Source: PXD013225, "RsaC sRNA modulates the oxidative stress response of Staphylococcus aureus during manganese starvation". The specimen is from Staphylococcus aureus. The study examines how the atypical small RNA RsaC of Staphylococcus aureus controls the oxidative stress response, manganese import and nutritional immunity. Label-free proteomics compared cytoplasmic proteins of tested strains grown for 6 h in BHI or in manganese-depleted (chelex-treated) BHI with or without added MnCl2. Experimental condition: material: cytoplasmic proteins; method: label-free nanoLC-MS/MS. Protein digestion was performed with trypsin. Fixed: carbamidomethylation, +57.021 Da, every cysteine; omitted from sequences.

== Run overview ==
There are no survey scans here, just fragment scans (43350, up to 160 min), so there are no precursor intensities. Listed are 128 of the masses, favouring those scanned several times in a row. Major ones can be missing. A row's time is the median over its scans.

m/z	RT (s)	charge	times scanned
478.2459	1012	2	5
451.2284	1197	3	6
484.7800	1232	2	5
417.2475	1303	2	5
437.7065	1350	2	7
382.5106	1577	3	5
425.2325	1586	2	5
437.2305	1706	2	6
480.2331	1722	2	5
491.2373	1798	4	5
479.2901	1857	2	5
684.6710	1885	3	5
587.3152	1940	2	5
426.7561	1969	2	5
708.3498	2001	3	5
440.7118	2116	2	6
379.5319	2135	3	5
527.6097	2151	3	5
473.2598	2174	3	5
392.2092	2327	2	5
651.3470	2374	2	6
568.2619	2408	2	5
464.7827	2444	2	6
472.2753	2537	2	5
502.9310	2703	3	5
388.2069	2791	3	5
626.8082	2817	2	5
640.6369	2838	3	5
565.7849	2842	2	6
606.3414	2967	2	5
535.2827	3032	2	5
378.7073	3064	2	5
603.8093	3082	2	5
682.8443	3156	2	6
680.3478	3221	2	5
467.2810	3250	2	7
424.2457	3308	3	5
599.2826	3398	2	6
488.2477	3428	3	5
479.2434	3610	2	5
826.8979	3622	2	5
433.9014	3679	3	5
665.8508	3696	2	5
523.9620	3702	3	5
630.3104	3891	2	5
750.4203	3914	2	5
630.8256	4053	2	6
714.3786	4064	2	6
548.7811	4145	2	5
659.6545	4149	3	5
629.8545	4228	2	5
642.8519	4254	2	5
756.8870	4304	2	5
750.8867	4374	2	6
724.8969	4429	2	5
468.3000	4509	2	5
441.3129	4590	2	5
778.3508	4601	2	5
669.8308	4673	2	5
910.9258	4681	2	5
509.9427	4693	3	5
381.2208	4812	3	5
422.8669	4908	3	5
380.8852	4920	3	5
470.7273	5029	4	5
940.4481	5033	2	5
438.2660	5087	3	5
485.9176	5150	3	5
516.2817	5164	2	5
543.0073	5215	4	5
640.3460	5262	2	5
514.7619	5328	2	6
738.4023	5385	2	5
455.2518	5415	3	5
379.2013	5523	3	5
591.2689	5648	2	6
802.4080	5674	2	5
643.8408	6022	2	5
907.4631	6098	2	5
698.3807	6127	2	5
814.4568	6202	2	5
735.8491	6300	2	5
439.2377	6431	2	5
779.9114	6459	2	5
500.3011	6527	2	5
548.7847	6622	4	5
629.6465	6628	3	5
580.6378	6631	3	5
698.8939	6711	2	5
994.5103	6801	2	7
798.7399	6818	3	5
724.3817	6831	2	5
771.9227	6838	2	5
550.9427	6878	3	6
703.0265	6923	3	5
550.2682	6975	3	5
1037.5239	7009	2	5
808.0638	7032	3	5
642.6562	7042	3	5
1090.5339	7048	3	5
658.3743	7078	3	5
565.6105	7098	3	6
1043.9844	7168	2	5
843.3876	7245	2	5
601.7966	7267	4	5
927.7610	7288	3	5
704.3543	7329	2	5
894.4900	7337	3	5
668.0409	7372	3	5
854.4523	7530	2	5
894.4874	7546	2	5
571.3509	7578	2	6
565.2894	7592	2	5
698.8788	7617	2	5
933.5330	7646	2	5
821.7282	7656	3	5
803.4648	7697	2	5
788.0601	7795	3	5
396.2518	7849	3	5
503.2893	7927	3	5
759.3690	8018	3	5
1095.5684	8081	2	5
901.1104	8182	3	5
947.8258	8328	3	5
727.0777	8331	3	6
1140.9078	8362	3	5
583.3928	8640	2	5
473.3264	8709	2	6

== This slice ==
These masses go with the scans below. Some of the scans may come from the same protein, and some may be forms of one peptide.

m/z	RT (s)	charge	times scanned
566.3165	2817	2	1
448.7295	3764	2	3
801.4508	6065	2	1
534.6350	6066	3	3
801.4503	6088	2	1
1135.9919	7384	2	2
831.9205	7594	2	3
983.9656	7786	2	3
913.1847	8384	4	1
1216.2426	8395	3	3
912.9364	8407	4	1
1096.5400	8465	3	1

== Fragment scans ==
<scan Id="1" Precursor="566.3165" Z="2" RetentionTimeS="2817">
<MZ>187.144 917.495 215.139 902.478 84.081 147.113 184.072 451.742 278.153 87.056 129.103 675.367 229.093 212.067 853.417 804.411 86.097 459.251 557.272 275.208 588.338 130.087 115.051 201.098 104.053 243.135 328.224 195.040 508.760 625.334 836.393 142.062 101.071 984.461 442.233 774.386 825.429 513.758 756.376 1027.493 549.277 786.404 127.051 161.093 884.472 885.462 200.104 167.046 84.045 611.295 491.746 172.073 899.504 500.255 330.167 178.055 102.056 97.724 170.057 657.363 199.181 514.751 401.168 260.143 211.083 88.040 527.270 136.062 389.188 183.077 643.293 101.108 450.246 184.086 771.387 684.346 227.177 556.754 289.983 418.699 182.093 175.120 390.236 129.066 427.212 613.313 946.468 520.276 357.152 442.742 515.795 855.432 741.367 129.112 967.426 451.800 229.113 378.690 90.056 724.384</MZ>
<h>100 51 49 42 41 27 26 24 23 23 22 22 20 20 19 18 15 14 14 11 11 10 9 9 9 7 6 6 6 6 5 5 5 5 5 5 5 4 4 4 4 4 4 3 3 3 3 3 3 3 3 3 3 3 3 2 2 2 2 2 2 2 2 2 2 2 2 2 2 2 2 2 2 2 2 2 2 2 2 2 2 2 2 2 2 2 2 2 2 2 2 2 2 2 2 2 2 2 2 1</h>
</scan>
Assignment: TILESPTDKK, probability 0.99
Ion assignments:
m/z 84.045: imm(E-H2O)
m/z 84.081: imm(K-NH3)
m/z 86.097: imm(L/I)
m/z 88.040: imm(D)
m/z 101.108: imm(K)
m/z 102.056: imm(E)
m/z 129.103: y1-H2O
m/z 130.087: y1-NH3
m/z 147.113: y1
m/z 187.144: a2
m/z 199.181: int(IL-CO)
m/z 215.139: b2
m/z 227.177: int(IL)
m/z 243.135: int(LE)
m/z 275.208: y2
m/z 328.224: b3
m/z 330.167: int(LES)
m/z 390.236: y3
m/z 401.168: int(SPTD)
m/z 442.233: int(PTDK)
m/z 450.246: y8-H2O++
m/z 459.251: y8++
m/z 515.795: y9++
m/z 588.338: y5
m/z 657.363: y6-H2O
m/z 675.367: y6
m/z 724.384: b7-H2O
m/z 786.404: y7-H2O
m/z 804.411: y7
m/z 917.495: y8

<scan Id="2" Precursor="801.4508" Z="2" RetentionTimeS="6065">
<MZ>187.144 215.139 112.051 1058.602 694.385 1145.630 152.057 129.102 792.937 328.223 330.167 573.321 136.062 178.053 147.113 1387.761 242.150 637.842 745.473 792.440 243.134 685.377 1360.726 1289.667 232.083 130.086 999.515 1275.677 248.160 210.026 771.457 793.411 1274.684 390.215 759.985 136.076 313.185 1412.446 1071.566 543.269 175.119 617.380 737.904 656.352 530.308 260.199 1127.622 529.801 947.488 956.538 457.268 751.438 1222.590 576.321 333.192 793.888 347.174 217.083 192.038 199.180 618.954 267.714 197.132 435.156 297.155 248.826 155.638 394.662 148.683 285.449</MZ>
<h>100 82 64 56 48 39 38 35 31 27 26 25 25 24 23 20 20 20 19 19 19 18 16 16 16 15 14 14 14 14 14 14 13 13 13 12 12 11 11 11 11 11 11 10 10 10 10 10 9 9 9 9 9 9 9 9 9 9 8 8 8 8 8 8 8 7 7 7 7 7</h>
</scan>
Against scan 1, this peptide measures about 470.27 Da heavier. Shared peaks include scan 1's b2, b3 and y1. Moved by the same mass: scan 1's y2 to 745.473 (y6 here), y5 to 1058.602 (y9 here), y6 to 1145.630 (y10 here), y7 to 1274.684 (y11 here), y8 to 1387.761 (y12 here).
Assignment: TILESPTDKKVGWK, probability 0.99
Ion assignments:
m/z 129.102: y1-H2O
m/z 130.086: y1-NH3
m/z 147.113: y1
m/z 187.144: a2
m/z 197.132: b2-H2O
m/z 215.139: b2
m/z 217.083: int(ES)
m/z 243.134: int(LE)
m/z 328.223: b3
m/z 330.167: int(LES)
m/z 333.192: y2
m/z 390.215: y3
m/z 457.268: b4
m/z 529.801: y9++
m/z 573.321: y10++
m/z 617.380: y5
m/z 637.842: y11++
m/z 685.377: y12-H2O++
m/z 694.385: y12++
m/z 745.473: y6
m/z 792.440: parent-H2O++
m/z 792.937: parent-NH3++
m/z 1058.602: y9
m/z 1127.622: y10-H2O
m/z 1145.630: y10
m/z 1274.684: y11
m/z 1275.677: y11 M+1
m/z 1387.761: y12

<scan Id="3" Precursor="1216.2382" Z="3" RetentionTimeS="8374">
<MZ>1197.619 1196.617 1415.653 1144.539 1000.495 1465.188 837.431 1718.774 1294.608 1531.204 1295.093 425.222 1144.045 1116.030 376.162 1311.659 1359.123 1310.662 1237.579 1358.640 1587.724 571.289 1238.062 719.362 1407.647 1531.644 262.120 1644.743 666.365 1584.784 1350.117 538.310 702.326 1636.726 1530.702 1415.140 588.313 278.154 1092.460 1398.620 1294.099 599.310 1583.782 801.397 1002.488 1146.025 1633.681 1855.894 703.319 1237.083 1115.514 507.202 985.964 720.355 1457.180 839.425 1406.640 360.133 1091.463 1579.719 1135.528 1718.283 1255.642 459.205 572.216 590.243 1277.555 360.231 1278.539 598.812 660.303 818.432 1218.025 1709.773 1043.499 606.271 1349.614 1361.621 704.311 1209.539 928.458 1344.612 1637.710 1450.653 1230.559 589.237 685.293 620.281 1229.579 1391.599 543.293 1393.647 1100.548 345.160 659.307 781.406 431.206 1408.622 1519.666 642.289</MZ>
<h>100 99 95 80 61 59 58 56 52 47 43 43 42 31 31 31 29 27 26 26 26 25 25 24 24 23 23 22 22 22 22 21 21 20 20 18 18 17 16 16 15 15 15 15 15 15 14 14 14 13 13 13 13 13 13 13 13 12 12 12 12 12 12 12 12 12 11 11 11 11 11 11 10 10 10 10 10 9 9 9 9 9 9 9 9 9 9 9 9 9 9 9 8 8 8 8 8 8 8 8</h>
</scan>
Assignment: VIFNNMVNQNWGPYDRDSWNPVYGNQLFMK, probability 0.99
Ion assignments:
m/z 278.154: y2
m/z 345.160: int(NMV)
m/z 360.133: int(NNM)
m/z 360.231: b3
m/z 376.162: int(FNN)
m/z 425.222: y3
m/z 459.205: int(NNMV)
m/z 507.202: int(FNNM)
m/z 538.310: y4
m/z 571.289: b5-NH3
m/z 588.313: b5
m/z 598.812: y10++
m/z 599.310: y10++ M+1
m/z 666.365: y5
m/z 702.326: b6-NH3
m/z 719.362: b6
m/z 801.397: b7-NH3
m/z 818.432: b7
m/z 837.431: y7
m/z 1000.495: y8
m/z 1043.499: b9-NH3
m/z 1115.514: y18++
m/z 1135.528: y19-NH3++
m/z 1144.045: y19++
m/z 1144.539: y19++ M+1
m/z 1196.617: y10
m/z 1197.619: y10 M+1
m/z 1237.083: y20++
m/z 1237.579: y20++ M+1
m/z 1294.099: y21++
m/z 1310.662: y11
m/z 1311.659: y11 M+1
m/z 1349.614: y22-NH3++
m/z 1350.117: y22-NH3++ M+1
m/z 1406.640: y23-NH3++
m/z 1415.140: y23++
m/z 1583.782: y13
m/z 1584.784: y13 M+1

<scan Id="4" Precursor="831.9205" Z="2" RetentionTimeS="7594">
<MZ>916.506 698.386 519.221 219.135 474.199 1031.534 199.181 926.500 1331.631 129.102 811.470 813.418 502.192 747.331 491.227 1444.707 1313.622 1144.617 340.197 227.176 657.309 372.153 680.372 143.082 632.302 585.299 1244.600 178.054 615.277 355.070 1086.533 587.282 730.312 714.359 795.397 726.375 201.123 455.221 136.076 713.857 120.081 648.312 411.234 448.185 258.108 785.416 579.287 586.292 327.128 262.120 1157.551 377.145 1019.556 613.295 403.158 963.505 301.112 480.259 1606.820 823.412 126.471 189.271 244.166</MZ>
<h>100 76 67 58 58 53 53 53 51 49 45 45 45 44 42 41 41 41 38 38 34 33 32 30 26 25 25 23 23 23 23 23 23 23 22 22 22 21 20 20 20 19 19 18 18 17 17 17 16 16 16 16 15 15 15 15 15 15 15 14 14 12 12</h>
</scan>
Assignment: AADNFLDPNKASSLLS, probability 0.99
Ion assignments:
m/z 120.081: imm(F)
m/z 143.082: b2
m/z 199.181: int(LL-CO)
m/z 201.123: y2-H2O
m/z 219.135: y2
m/z 227.176: int(LL)
m/z 258.108: b3
m/z 262.120: int(NF)
m/z 301.112: int(ADN)
m/z 327.128: int(DPN)
m/z 340.197: int(PNK)
m/z 372.153: b4
m/z 377.145: int(DNF)
m/z 411.234: int(PNKA)
m/z 448.185: int(ADNF)
m/z 491.227: a5
m/z 502.192: b5-NH3
m/z 519.221: b5
m/z 579.287: b11++
m/z 585.299: int(PNKASS)
m/z 615.277: b6-NH3
m/z 632.302: b6
m/z 657.309: b13-H2O++
m/z 713.857: b14-H2O++
m/z 714.359: b14-H2O++ M+1
m/z 730.312: b7-NH3
m/z 747.331: b7
m/z 823.412: parent-NH3++
m/z 916.506: y9
m/z 1031.534: y10
m/z 1086.533: b10
m/z 1144.617: y11
m/z 1157.551: b11
m/z 1244.600: b12
m/z 1313.622: b13-H2O
m/z 1331.631: b13
m/z 1444.707: b14

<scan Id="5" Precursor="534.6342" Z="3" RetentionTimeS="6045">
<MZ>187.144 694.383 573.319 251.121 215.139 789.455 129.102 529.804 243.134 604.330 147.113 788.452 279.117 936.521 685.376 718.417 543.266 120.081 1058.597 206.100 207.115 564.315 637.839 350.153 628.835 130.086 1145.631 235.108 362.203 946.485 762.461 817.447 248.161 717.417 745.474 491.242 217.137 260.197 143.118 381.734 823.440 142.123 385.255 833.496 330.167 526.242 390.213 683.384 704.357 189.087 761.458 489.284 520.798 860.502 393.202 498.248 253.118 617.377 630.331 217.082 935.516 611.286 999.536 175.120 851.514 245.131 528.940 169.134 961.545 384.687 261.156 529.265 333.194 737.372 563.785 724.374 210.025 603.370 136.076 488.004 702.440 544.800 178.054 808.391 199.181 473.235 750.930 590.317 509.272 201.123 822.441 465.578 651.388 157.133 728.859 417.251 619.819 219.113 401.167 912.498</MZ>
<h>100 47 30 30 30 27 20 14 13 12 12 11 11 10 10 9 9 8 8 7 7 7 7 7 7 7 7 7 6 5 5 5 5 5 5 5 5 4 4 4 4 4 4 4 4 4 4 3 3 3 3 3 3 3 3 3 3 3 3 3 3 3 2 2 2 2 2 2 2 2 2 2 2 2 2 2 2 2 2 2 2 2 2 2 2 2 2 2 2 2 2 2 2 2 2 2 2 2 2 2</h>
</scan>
The same neutral mass as scan 2, in a different charge state and at about the same time. Recurring here: scan 2's y5, y6, y9, y9++, y10, y10++, y11++ and y12++.
Assignment: TILESPTDKKVGWK, probability 0.99
Ion assignments:
m/z 129.102: y1-H2O
m/z 130.086: y1-NH3
m/z 147.113: y1
m/z 187.144: a2
m/z 189.087: int(ES-CO)
m/z 215.139: b2
m/z 217.082: int(ES)
m/z 243.134: int(LE)
m/z 330.167: int(LES)
m/z 333.194: y2
m/z 390.213: y3
m/z 401.167: int(SPTD)
m/z 489.284: y4
m/z 520.798: y9-H2O++
m/z 529.804: y9++
m/z 564.315: y10-H2O++
m/z 573.319: y10++
m/z 617.377: y5
m/z 628.835: y11-H2O++
m/z 637.839: y11++
m/z 685.376: y12-H2O++
m/z 694.383: y12++
m/z 745.474: y6
m/z 750.930: y13++
m/z 860.502: y7
m/z 961.545: y8
m/z 1058.597: y9
m/z 1145.631: y10

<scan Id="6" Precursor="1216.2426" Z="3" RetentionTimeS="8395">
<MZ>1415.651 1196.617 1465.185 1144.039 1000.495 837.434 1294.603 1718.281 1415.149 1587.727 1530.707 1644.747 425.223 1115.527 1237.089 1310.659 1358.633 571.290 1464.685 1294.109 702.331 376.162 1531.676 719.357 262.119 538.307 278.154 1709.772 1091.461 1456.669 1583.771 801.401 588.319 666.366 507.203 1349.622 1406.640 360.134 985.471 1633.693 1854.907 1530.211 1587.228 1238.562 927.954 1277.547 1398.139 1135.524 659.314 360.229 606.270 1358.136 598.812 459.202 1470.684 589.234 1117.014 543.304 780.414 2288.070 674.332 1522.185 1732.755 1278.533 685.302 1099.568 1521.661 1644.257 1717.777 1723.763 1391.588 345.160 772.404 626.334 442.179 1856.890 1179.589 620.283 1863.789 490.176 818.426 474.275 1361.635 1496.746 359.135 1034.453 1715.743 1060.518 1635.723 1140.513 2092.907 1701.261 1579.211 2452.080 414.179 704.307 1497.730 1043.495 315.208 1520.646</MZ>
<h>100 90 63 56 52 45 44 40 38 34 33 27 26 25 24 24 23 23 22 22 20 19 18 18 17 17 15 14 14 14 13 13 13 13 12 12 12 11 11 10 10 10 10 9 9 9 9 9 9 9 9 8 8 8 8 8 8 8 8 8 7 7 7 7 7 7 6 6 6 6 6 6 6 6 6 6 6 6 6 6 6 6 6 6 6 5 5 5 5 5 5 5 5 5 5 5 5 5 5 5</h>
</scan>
The same precursor as scan 3 and at about the same time. Shared peaks include scan 3's y10++, y11, y13, y18++, y19++, y20++, y21++ and y23++.
Assignment: VIFNNMVNQNWGPYDRDSWNPVYGNQLFMK, probability 0.99
Ion assignments:
m/z 262.119: int(FN)
m/z 278.154: y2
m/z 345.160: int(NMV)
m/z 360.134: int(NNM)
m/z 360.229: b3
m/z 376.162: int(FNN)
m/z 425.223: y3
m/z 459.202: int(NNMV)
m/z 474.275: b4
m/z 507.203: int(FNNM)
m/z 538.307: y4
m/z 571.290: b5-NH3
m/z 588.319: b5
m/z 598.812: y10++
m/z 659.314: int(PVYGNQ)
m/z 666.366: y5
m/z 702.331: b6-NH3
m/z 719.357: b6
m/z 780.414: y6
m/z 801.401: b7-NH3
m/z 818.426: b7
m/z 837.434: y7
m/z 927.954: y15++
m/z 985.471: y16++
m/z 1000.495: y8
m/z 1043.495: b9-NH3
m/z 1099.568: y9
m/z 1115.527: y18++
m/z 1135.524: y19-NH3++
m/z 1144.039: y19++
m/z 1179.589: y10-NH3
m/z 1196.617: y10
m/z 1237.089: y20++
m/z 1294.109: y21++
m/z 1294.603: y21++ M+1
m/z 1310.659: y11
m/z 1349.622: y22-NH3++
m/z 1358.136: y22++
m/z 1358.633: y22++ M+1
m/z 1406.640: y23-NH3++
m/z 1415.149: y23++
m/z 1415.651: y23++ M+1
m/z 1464.685: y24++
m/z 1465.185: y24++ M+1
m/z 1496.746: y12
m/z 1530.211: y25++
m/z 1530.707: y25++ M+1
m/z 1583.771: y13
m/z 1587.228: y26++
m/z 1587.727: y26++ M+1
m/z 1635.723: y27-NH3++
m/z 1644.257: y27++
m/z 1717.777: y28++
m/z 1854.907: y15

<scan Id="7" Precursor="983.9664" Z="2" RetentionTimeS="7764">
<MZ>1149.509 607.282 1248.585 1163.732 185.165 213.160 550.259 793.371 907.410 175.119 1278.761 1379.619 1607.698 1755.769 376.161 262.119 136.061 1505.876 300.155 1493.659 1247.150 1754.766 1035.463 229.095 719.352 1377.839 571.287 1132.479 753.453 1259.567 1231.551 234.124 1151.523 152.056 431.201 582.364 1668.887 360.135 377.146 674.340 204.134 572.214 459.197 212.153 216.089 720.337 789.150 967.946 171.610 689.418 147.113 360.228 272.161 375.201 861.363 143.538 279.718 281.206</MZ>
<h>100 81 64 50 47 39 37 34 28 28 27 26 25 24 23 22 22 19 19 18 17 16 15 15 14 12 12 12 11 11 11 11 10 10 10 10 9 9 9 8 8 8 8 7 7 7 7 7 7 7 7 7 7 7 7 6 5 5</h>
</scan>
Against scan 6, the neutral mass is about 1679.79 Da lighter. Recurring here: that scan's b3 and b6. Shifted by that mass: scan 6's y15 to 175.119 (y1 here).
Assignment: VIFNNMVNQNWGPYDR, probability 0.99
Ion assignments:
m/z 175.119: y1
m/z 185.165: a2
m/z 213.160: b2
m/z 229.095: int(NN)
m/z 234.124: int(FN-CO)
m/z 262.119: int(FN)
m/z 360.135: int(NNM)
m/z 360.228: b3
m/z 375.201: int(IFN)
m/z 376.161: int(FNN)
m/z 550.259: y4
m/z 571.287: b5-NH3
m/z 607.282: y5
m/z 719.352: b6
m/z 793.371: y6
m/z 907.410: y7
m/z 1035.463: y8
m/z 1132.479: y9-NH3
m/z 1149.509: y9
m/z 1231.551: y10-NH3
m/z 1248.585: y10
m/z 1379.619: y11
m/z 1493.659: y12
m/z 1607.698: y13
m/z 1754.766: y14
m/z 1755.769: y14 M+1
Apparently also in the isolation window: DALYGAVDPNAIRPLVVGK (2+, m/z 984.55): y1 147.113, y2 204.134, b3 300.155, y11 1163.732, y12 1278.761, y15 1505.876

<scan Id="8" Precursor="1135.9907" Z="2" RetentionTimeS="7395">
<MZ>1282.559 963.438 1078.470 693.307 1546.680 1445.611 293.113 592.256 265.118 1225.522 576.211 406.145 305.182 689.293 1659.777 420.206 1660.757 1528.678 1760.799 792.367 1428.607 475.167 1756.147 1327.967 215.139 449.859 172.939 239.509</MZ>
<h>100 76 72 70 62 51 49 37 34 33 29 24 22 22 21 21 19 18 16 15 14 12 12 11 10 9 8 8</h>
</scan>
Assignment: EYMSTLTYGFN[+0.9840]GNVTGDDTGK, probability 0.99
Ion assignments:
m/z 215.139: int(TL)
m/z 265.118: a2
m/z 293.113: b2
m/z 305.182: y3
m/z 406.145: b3-H2O
m/z 420.206: y4
m/z 592.256: y6
m/z 693.307: y7
m/z 792.367: y8
m/z 963.438: y10
m/z 1078.470: y11
m/z 1225.522: y12
m/z 1282.559: y13
m/z 1428.607: y14-NH3
m/z 1445.611: y14
m/z 1528.678: y15-H2O
m/z 1546.680: y15
m/z 1659.777: y16
m/z 1760.799: y17

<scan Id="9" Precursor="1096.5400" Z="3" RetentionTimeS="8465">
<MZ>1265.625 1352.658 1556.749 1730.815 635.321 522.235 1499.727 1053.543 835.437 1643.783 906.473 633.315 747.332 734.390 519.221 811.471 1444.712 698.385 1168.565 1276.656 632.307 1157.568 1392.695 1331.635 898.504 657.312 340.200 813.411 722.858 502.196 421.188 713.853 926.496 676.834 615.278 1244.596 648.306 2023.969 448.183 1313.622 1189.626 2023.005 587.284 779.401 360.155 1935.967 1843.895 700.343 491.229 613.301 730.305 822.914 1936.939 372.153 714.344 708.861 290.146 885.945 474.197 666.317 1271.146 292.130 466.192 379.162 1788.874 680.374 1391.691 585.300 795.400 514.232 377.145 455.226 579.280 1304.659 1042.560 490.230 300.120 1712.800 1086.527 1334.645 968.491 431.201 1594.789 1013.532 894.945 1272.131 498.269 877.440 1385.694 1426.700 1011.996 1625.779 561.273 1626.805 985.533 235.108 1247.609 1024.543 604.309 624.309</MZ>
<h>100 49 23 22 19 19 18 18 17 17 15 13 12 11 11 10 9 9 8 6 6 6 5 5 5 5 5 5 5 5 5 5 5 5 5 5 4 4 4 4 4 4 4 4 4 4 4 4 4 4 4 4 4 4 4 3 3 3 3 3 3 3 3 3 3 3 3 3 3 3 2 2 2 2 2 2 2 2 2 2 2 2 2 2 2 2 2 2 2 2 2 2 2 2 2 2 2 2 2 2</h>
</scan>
Compared with scan 4, the neutral mass is about 1624.77 Da heavier. The peaks in common include that scan's b6, b7, b10, b11, b11++, b12, b13 and b14. Moved by the same mass: that scan's y2 to 1843.895 (y17 here).
Assignment: AADNFLDPNKASSLLSSGFSPDFATVITMDR, probability 0.99
Ion assignments:
m/z 235.108: int(FS)
m/z 290.146: y2
m/z 292.130: int(SGF)
m/z 300.120: int(SPD)
m/z 340.200: int(PNK)
m/z 360.155: int(PDF)
m/z 372.153: b4
m/z 377.145: int(DNF)
m/z 379.162: int(SSGF)
m/z 421.188: y3
m/z 448.183: int(ADNF)
m/z 455.226: int(DPNK)
m/z 490.230: int(DNFL)
m/z 491.229: a5
m/z 498.269: int(PNKAS)
m/z 502.196: b5-NH3
m/z 519.221: b5
m/z 522.235: y4
m/z 579.280: b11++
m/z 585.300: int(PNKASS)
m/z 604.309: a6
m/z 615.278: b6-NH3
m/z 624.309: y11-H2O++
m/z 632.307: b6
m/z 633.315: y11++
m/z 635.321: y5
m/z 657.312: b13-H2O++
m/z 666.317: b13++
m/z 676.834: y12++
m/z 713.853: b14-H2O++
m/z 714.344: b14-NH3++
m/z 722.858: b14++
m/z 730.305: b7-NH3
m/z 734.390: y6
m/z 747.332: b7
m/z 779.401: b15++
m/z 822.914: b16++
m/z 835.437: y7
m/z 885.945: b18-H2O++
m/z 894.945: b18++
m/z 906.473: y8
m/z 1011.996: b20++
m/z 1053.543: y9
m/z 1086.527: b10
m/z 1157.568: b11
m/z 1168.565: y10
m/z 1244.596: b12
m/z 1247.609: y11-H2O
m/z 1265.625: y11
m/z 1271.146: y24++
m/z 1313.622: b13-H2O
m/z 1331.635: b13
m/z 1334.645: y12-H2O
m/z 1352.658: y12
m/z 1426.700: b14-H2O
m/z 1444.712: b14
m/z 1499.727: y13
m/z 1556.749: y14
m/z 1625.779: y15-H2O
m/z 1626.805: b16-H2O
m/z 1643.783: y15
m/z 1712.800: y16-H2O
m/z 1730.815: y16
m/z 1788.874: b18
m/z 1843.895: y17
m/z 1935.967: b19
m/z 2023.005: b20

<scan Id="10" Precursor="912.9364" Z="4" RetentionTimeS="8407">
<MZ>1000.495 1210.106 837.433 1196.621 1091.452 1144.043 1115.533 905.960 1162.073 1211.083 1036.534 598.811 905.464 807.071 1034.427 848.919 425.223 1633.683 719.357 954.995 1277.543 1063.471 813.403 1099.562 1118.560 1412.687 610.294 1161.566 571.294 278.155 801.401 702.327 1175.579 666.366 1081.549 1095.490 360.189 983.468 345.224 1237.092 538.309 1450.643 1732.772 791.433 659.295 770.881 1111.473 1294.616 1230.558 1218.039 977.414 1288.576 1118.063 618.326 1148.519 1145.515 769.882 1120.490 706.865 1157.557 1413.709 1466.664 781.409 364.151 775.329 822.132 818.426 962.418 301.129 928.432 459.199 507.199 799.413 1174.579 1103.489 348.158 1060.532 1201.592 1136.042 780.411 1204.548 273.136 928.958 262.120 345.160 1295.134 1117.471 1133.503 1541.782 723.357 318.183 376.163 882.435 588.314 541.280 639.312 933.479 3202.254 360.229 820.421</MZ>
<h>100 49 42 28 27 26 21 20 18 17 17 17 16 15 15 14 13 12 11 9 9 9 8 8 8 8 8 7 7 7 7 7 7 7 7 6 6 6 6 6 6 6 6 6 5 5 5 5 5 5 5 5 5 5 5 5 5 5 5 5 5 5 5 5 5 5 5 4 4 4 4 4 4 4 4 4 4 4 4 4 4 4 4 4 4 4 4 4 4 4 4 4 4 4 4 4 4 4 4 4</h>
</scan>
Assignment: VIFNNMVNQNWGPYDRDSWNPVYGNQLFMK isolated at M+2, probability 0.99
Ion assignments:
m/z 278.155: y2
m/z 345.160: int(NMV)
m/z 360.229: b3
m/z 376.163: int(FNN)
m/z 425.223: y3
m/z 538.309: y4
m/z 571.294: b5-NH3
m/z 588.314: b5
m/z 598.811: y10++
m/z 666.366: y5
m/z 702.327: b6-NH3
m/z 719.357: b6
m/z 780.411: y6
m/z 781.409: y6 M+1
m/z 801.401: b7-NH3
m/z 818.426: b7
m/z 837.433: y7
m/z 983.468: y8-NH3
m/z 1000.495: y8
m/z 1060.532: b9
m/z 1099.562: y9
m/z 1115.533: y18++
m/z 1144.043: y19++
m/z 1145.515: y28+++
m/z 1157.557: b10-NH3
m/z 1174.579: b10
m/z 1175.579: b10 M+1
m/z 1196.621: y10
m/z 1237.092: y20++

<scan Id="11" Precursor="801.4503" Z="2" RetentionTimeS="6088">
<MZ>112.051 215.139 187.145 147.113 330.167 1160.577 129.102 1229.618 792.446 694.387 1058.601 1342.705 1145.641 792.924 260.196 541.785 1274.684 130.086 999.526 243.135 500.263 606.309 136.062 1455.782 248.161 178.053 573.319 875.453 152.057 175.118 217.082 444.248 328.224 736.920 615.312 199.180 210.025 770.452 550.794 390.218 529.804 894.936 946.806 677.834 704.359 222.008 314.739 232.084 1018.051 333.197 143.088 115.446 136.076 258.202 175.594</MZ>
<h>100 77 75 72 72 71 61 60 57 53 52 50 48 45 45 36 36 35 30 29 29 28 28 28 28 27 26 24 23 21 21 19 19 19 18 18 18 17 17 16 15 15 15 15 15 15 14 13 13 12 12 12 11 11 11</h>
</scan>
Same precursor as scan 2 and at about the same time. The peaks in common include scan 2's y2, y3, y9, y9++, y10, y10++, y11 and y12++.
Assignment: TILESPTDKKVGWK, probability 0.99
Ion assignments:
m/z 129.102: y1-H2O
m/z 130.086: y1-NH3
m/z 147.113: y1
m/z 187.145: a2
m/z 215.139: b2
m/z 328.224: b3
m/z 330.167: int(LES)
m/z 333.197: y2
m/z 390.218: y3
m/z 529.804: y9++
m/z 573.319: y10++
m/z 694.387: y12++
m/z 792.446: parent-H2O++
m/z 792.924: parent-NH3++
m/z 1058.601: y9
m/z 1145.641: y10
m/z 1274.684: y11
m/z 1455.782: b13

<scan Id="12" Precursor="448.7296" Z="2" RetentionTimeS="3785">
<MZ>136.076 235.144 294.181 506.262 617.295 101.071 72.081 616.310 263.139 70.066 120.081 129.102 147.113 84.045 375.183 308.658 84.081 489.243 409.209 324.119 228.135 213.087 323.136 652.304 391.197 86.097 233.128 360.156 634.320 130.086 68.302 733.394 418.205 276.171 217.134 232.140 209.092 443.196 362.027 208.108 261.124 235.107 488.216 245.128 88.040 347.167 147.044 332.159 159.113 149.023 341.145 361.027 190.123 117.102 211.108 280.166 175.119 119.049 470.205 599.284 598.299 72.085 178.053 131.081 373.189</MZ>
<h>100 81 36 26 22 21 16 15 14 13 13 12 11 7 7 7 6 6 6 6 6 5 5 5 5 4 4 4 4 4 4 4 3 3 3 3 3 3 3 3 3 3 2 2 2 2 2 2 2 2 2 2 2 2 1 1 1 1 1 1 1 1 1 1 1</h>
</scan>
Assignment: YVQPDFK, probability 0.99
Ion assignments:
m/z 70.066: imm(P)
m/z 72.081: imm(V)
m/z 84.045: imm(Q-NH3)
m/z 84.081: imm(K-NH3)
m/z 88.040: imm(D)
m/z 101.071: imm(Q)
m/z 120.081: imm(F)
m/z 129.102: y1-H2O
m/z 130.086: y1-NH3
m/z 136.076: imm(Y)
m/z 147.113: y1
m/z 213.087: int(PD)
m/z 228.135: int(VQ)
m/z 235.144: a2
m/z 245.128: b2-H2O
m/z 263.139: b2
m/z 276.171: y2-H2O
m/z 294.181: y2
m/z 308.658: y5-H2O++
m/z 341.145: int(QPD)
m/z 360.156: int(PDF)
m/z 373.189: b3-H2O
m/z 391.197: b3
m/z 409.209: y3
m/z 488.216: int(QPDF)
m/z 506.262: y4
m/z 616.310: y5-H2O
m/z 617.295: y5-NH3
m/z 634.320: y5
m/z 733.394: y6

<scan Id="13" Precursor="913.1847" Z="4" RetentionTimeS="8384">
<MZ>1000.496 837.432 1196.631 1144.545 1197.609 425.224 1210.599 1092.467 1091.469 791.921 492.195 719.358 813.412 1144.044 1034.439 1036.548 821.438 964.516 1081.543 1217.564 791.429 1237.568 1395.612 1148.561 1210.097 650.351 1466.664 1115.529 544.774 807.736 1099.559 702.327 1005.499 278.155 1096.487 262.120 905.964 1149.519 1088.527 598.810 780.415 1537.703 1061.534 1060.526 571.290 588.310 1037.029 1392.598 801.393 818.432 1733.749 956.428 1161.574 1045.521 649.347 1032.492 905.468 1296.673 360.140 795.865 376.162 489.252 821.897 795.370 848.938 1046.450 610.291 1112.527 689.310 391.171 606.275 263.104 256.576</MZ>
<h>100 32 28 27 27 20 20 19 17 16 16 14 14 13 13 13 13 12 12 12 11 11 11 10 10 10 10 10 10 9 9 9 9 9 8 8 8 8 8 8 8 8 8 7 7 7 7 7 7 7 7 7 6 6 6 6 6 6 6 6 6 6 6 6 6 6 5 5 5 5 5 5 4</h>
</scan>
Assignment: VIFNNMVNQNWGPYDRDSWNPVYGNQLFMK isolated at M+3, probability 0.95
Ion assignments:
m/z 278.155: y2
m/z 376.162: int(FNN)
m/z 425.224: y3
m/z 489.252: int(IFNN)
m/z 571.290: b5-NH3
m/z 588.310: b5
m/z 598.810: y10++
m/z 649.347: y5-NH3
m/z 650.351: y5-NH3 M+1
m/z 702.327: b6-NH3
m/z 719.358: b6
m/z 780.415: y6
m/z 801.393: b7-NH3
m/z 818.432: b7
m/z 837.432: y7
m/z 1000.496: y8
m/z 1032.492: b17++
m/z 1060.526: b9
m/z 1061.534: b9 M+1
m/z 1096.487: y27+++
m/z 1099.559: y9
m/z 1115.529: y18++
m/z 1144.044: y19++
m/z 1144.545: y19++ M+1
m/z 1196.631: y10
m/z 1217.564: b20-NH3++

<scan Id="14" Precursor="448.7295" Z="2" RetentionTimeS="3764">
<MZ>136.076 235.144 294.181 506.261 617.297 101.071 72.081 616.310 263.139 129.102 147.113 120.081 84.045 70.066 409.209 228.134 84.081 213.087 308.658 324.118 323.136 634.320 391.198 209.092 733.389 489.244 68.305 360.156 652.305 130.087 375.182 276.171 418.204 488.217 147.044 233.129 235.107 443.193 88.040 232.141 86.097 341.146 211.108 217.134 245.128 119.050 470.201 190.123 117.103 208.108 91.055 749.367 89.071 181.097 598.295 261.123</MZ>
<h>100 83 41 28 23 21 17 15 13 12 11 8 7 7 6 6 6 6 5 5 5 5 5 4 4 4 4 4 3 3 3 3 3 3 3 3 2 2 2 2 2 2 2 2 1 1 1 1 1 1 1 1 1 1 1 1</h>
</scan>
The same precursor as scan 12 and at about the same time. Shared peaks include scan 12's b2, b3, y1, y2, y3, y4, y5 and y6.
Assignment: YVQPDFK, probability 0.99
Ion assignments:
m/z 70.066: imm(P)
m/z 72.081: imm(V)
m/z 84.045: imm(Q-NH3)
m/z 84.081: imm(K-NH3)
m/z 88.040: imm(D)
m/z 101.071: imm(Q)
m/z 120.081: imm(F)
m/z 129.102: y1-H2O
m/z 130.087: y1-NH3
m/z 136.076: imm(Y)
m/z 147.113: y1
m/z 213.087: int(PD)
m/z 228.134: int(VQ)
m/z 235.144: a2
m/z 245.128: b2-H2O
m/z 263.139: b2
m/z 276.171: y2-H2O
m/z 294.181: y2
m/z 308.658: y5-H2O++
m/z 341.146: int(QPD)
m/z 360.156: int(PDF)
m/z 391.198: b3
m/z 409.209: y3
m/z 488.217: int(QPDF)
m/z 506.261: y4
m/z 616.310: y5-H2O
m/z 617.297: y5-NH3
m/z 634.320: y5
m/z 733.389: y6

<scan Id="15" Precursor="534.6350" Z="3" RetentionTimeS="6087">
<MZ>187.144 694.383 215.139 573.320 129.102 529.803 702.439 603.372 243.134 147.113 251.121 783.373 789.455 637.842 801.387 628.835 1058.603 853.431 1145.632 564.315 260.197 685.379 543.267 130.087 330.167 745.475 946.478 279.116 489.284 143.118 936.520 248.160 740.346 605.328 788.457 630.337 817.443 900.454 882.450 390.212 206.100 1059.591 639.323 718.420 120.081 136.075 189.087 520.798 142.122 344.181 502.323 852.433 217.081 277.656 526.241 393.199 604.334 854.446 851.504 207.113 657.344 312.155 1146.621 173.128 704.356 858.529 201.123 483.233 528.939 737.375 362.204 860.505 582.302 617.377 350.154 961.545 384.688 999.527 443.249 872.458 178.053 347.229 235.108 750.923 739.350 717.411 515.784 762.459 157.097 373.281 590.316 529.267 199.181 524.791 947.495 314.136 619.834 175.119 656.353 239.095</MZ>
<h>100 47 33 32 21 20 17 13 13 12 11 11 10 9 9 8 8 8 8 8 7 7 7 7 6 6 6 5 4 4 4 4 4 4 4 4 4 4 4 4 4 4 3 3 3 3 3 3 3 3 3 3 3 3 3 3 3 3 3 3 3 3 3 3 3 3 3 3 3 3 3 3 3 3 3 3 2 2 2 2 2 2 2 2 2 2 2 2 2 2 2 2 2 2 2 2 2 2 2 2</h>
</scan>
The same precursor as scan 5. Shared peaks include scan 5's y8, y9, y9++, y10, y10++, y11++, y12++ and y13++.
Assignment: TILESPTDKKVGWK, probability 0.99
Ion assignments:
m/z 129.102: y1-H2O
m/z 130.087: y1-NH3
m/z 147.113: y1
m/z 157.097: int(VG)
m/z 187.144: a2
m/z 189.087: int(ES-CO)
m/z 215.139: b2
m/z 217.081: int(ES)
m/z 243.134: int(LE)
m/z 312.155: int(LES-H2O)
m/z 314.136: int(ESP)
m/z 330.167: int(LES)
m/z 390.212: y3
m/z 443.249: int(ILES)
m/z 489.284: y4
m/z 520.798: y9-H2O++
m/z 529.803: y9++
m/z 564.315: y10-H2O++
m/z 573.320: y10++
m/z 617.377: y5
m/z 628.835: y11-H2O++
m/z 637.842: y11++
m/z 685.379: y12-H2O++
m/z 694.383: y12++
m/z 745.475: y6
m/z 750.923: y13++
m/z 860.505: y7
m/z 961.545: y8
m/z 1058.603: y9
m/z 1145.632: y10
Apparently also in the isolation window: EGGRTVGSGVVTEIIK (3+, m/z 534.63): y2 260.197, y3 373.281, y4 502.323, y5 603.372, y6 702.439, b9 801.387, y8 858.529, b10 900.454, b11 999.527

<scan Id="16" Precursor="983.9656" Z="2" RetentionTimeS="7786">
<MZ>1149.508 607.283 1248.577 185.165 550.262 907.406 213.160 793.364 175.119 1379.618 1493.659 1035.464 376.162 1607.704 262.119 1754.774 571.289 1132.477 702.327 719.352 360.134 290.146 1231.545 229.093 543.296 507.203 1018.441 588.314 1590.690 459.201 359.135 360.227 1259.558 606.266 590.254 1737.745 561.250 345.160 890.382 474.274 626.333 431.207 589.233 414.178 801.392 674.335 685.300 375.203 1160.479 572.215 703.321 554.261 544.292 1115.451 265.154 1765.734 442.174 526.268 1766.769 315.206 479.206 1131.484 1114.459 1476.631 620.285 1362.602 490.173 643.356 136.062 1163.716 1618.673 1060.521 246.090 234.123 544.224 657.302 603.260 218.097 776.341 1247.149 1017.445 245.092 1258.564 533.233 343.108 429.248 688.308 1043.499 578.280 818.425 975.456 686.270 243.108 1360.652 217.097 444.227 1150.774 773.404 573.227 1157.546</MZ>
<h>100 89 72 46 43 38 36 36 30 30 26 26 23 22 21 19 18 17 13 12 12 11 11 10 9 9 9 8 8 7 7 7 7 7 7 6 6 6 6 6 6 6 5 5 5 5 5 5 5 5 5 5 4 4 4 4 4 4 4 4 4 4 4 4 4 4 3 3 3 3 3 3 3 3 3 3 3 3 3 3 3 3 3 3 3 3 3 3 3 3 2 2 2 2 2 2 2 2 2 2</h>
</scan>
Same precursor as scan 7 and at about the same time. The peaks in common include scan 7's y7, y8, y9, y10, y11, y12, y13 and y14.
Assignment: VIFNNMVNQNWGPYDR, probability 0.99
Ion assignments:
m/z 175.119: y1
m/z 185.165: a2
m/z 213.160: b2
m/z 218.097: int(NM-CO)
m/z 229.093: int(NN)
m/z 234.123: int(FN-CO)
m/z 243.108: int(NQ)
m/z 246.090: int(NM)
m/z 262.119: int(FN)
m/z 290.146: y2
m/z 345.160: int(NMV)
m/z 360.134: int(NNM)
m/z 360.227: b3
m/z 375.203: int(IFN)
m/z 376.162: int(FNN)
m/z 459.201: int(NNMV)
m/z 474.274: b4
m/z 507.203: int(FNNM)
m/z 533.233: y4-NH3
m/z 550.262: y4
m/z 571.289: b5-NH3
m/z 588.314: b5
m/z 590.254: y5-NH3
m/z 607.283: y5
m/z 702.327: b6-NH3
m/z 719.352: b6
m/z 776.341: y6-NH3
m/z 793.364: y6
m/z 801.392: b7-NH3
m/z 818.425: b7
m/z 890.382: y7-NH3
m/z 907.406: y7
m/z 975.456: parent-NH3++
m/z 1017.445: y8-H2O
m/z 1018.441: y8-NH3
m/z 1035.464: y8
m/z 1043.499: b9-NH3
m/z 1060.521: b9
m/z 1132.477: y9-NH3
m/z 1149.508: y9
m/z 1157.546: b10-NH3
m/z 1231.545: y10-NH3
m/z 1248.577: y10
m/z 1360.652: b11
m/z 1362.602: y11-NH3
m/z 1379.618: y11
m/z 1476.631: y12-NH3
m/z 1493.659: y12
m/z 1607.704: y13
m/z 1737.745: y14-NH3
m/z 1754.774: y14

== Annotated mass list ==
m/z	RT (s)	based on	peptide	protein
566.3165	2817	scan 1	TILESPTDKK	hly
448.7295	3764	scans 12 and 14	YVQPDFK	hly
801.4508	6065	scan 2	TILESPTDKKVGWK	hly
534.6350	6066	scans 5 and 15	TILESPTDKKVGWK	hly
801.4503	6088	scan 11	TILESPTDKKVGWK	hly
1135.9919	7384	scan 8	EYMSTLTYGFN[+0.9840]GNVTGDDTGK	hly
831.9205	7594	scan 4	AADNFLDPNKASSLLS	hly
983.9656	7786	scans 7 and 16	VIFNNMVNQNWGPYDR	hly
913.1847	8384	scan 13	VIFNNMVNQNWGPYDRDSWNPVYGNQLFMK isolated at M+3	hly
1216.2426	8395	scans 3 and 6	VIFNNMVNQNWGPYDRDSWNPVYGNQLFMK	hly
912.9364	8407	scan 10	VIFNNMVNQNWGPYDRDSWNPVYGNQLFMK isolated at M+2	hly
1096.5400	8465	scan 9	AADNFLDPNKASSLLSSGFSPDFATVITMDR	hly

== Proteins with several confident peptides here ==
- Scans 1, 2, 3, 4, 5, 6, 7, 8, 9, 10, 11, 12, 13, 14, 15 and 16: 8 peptides of Alpha-hemolysin (hly, P09616). These scans cover residues 137-157, 174-224 and 232-262 of its 319 residues.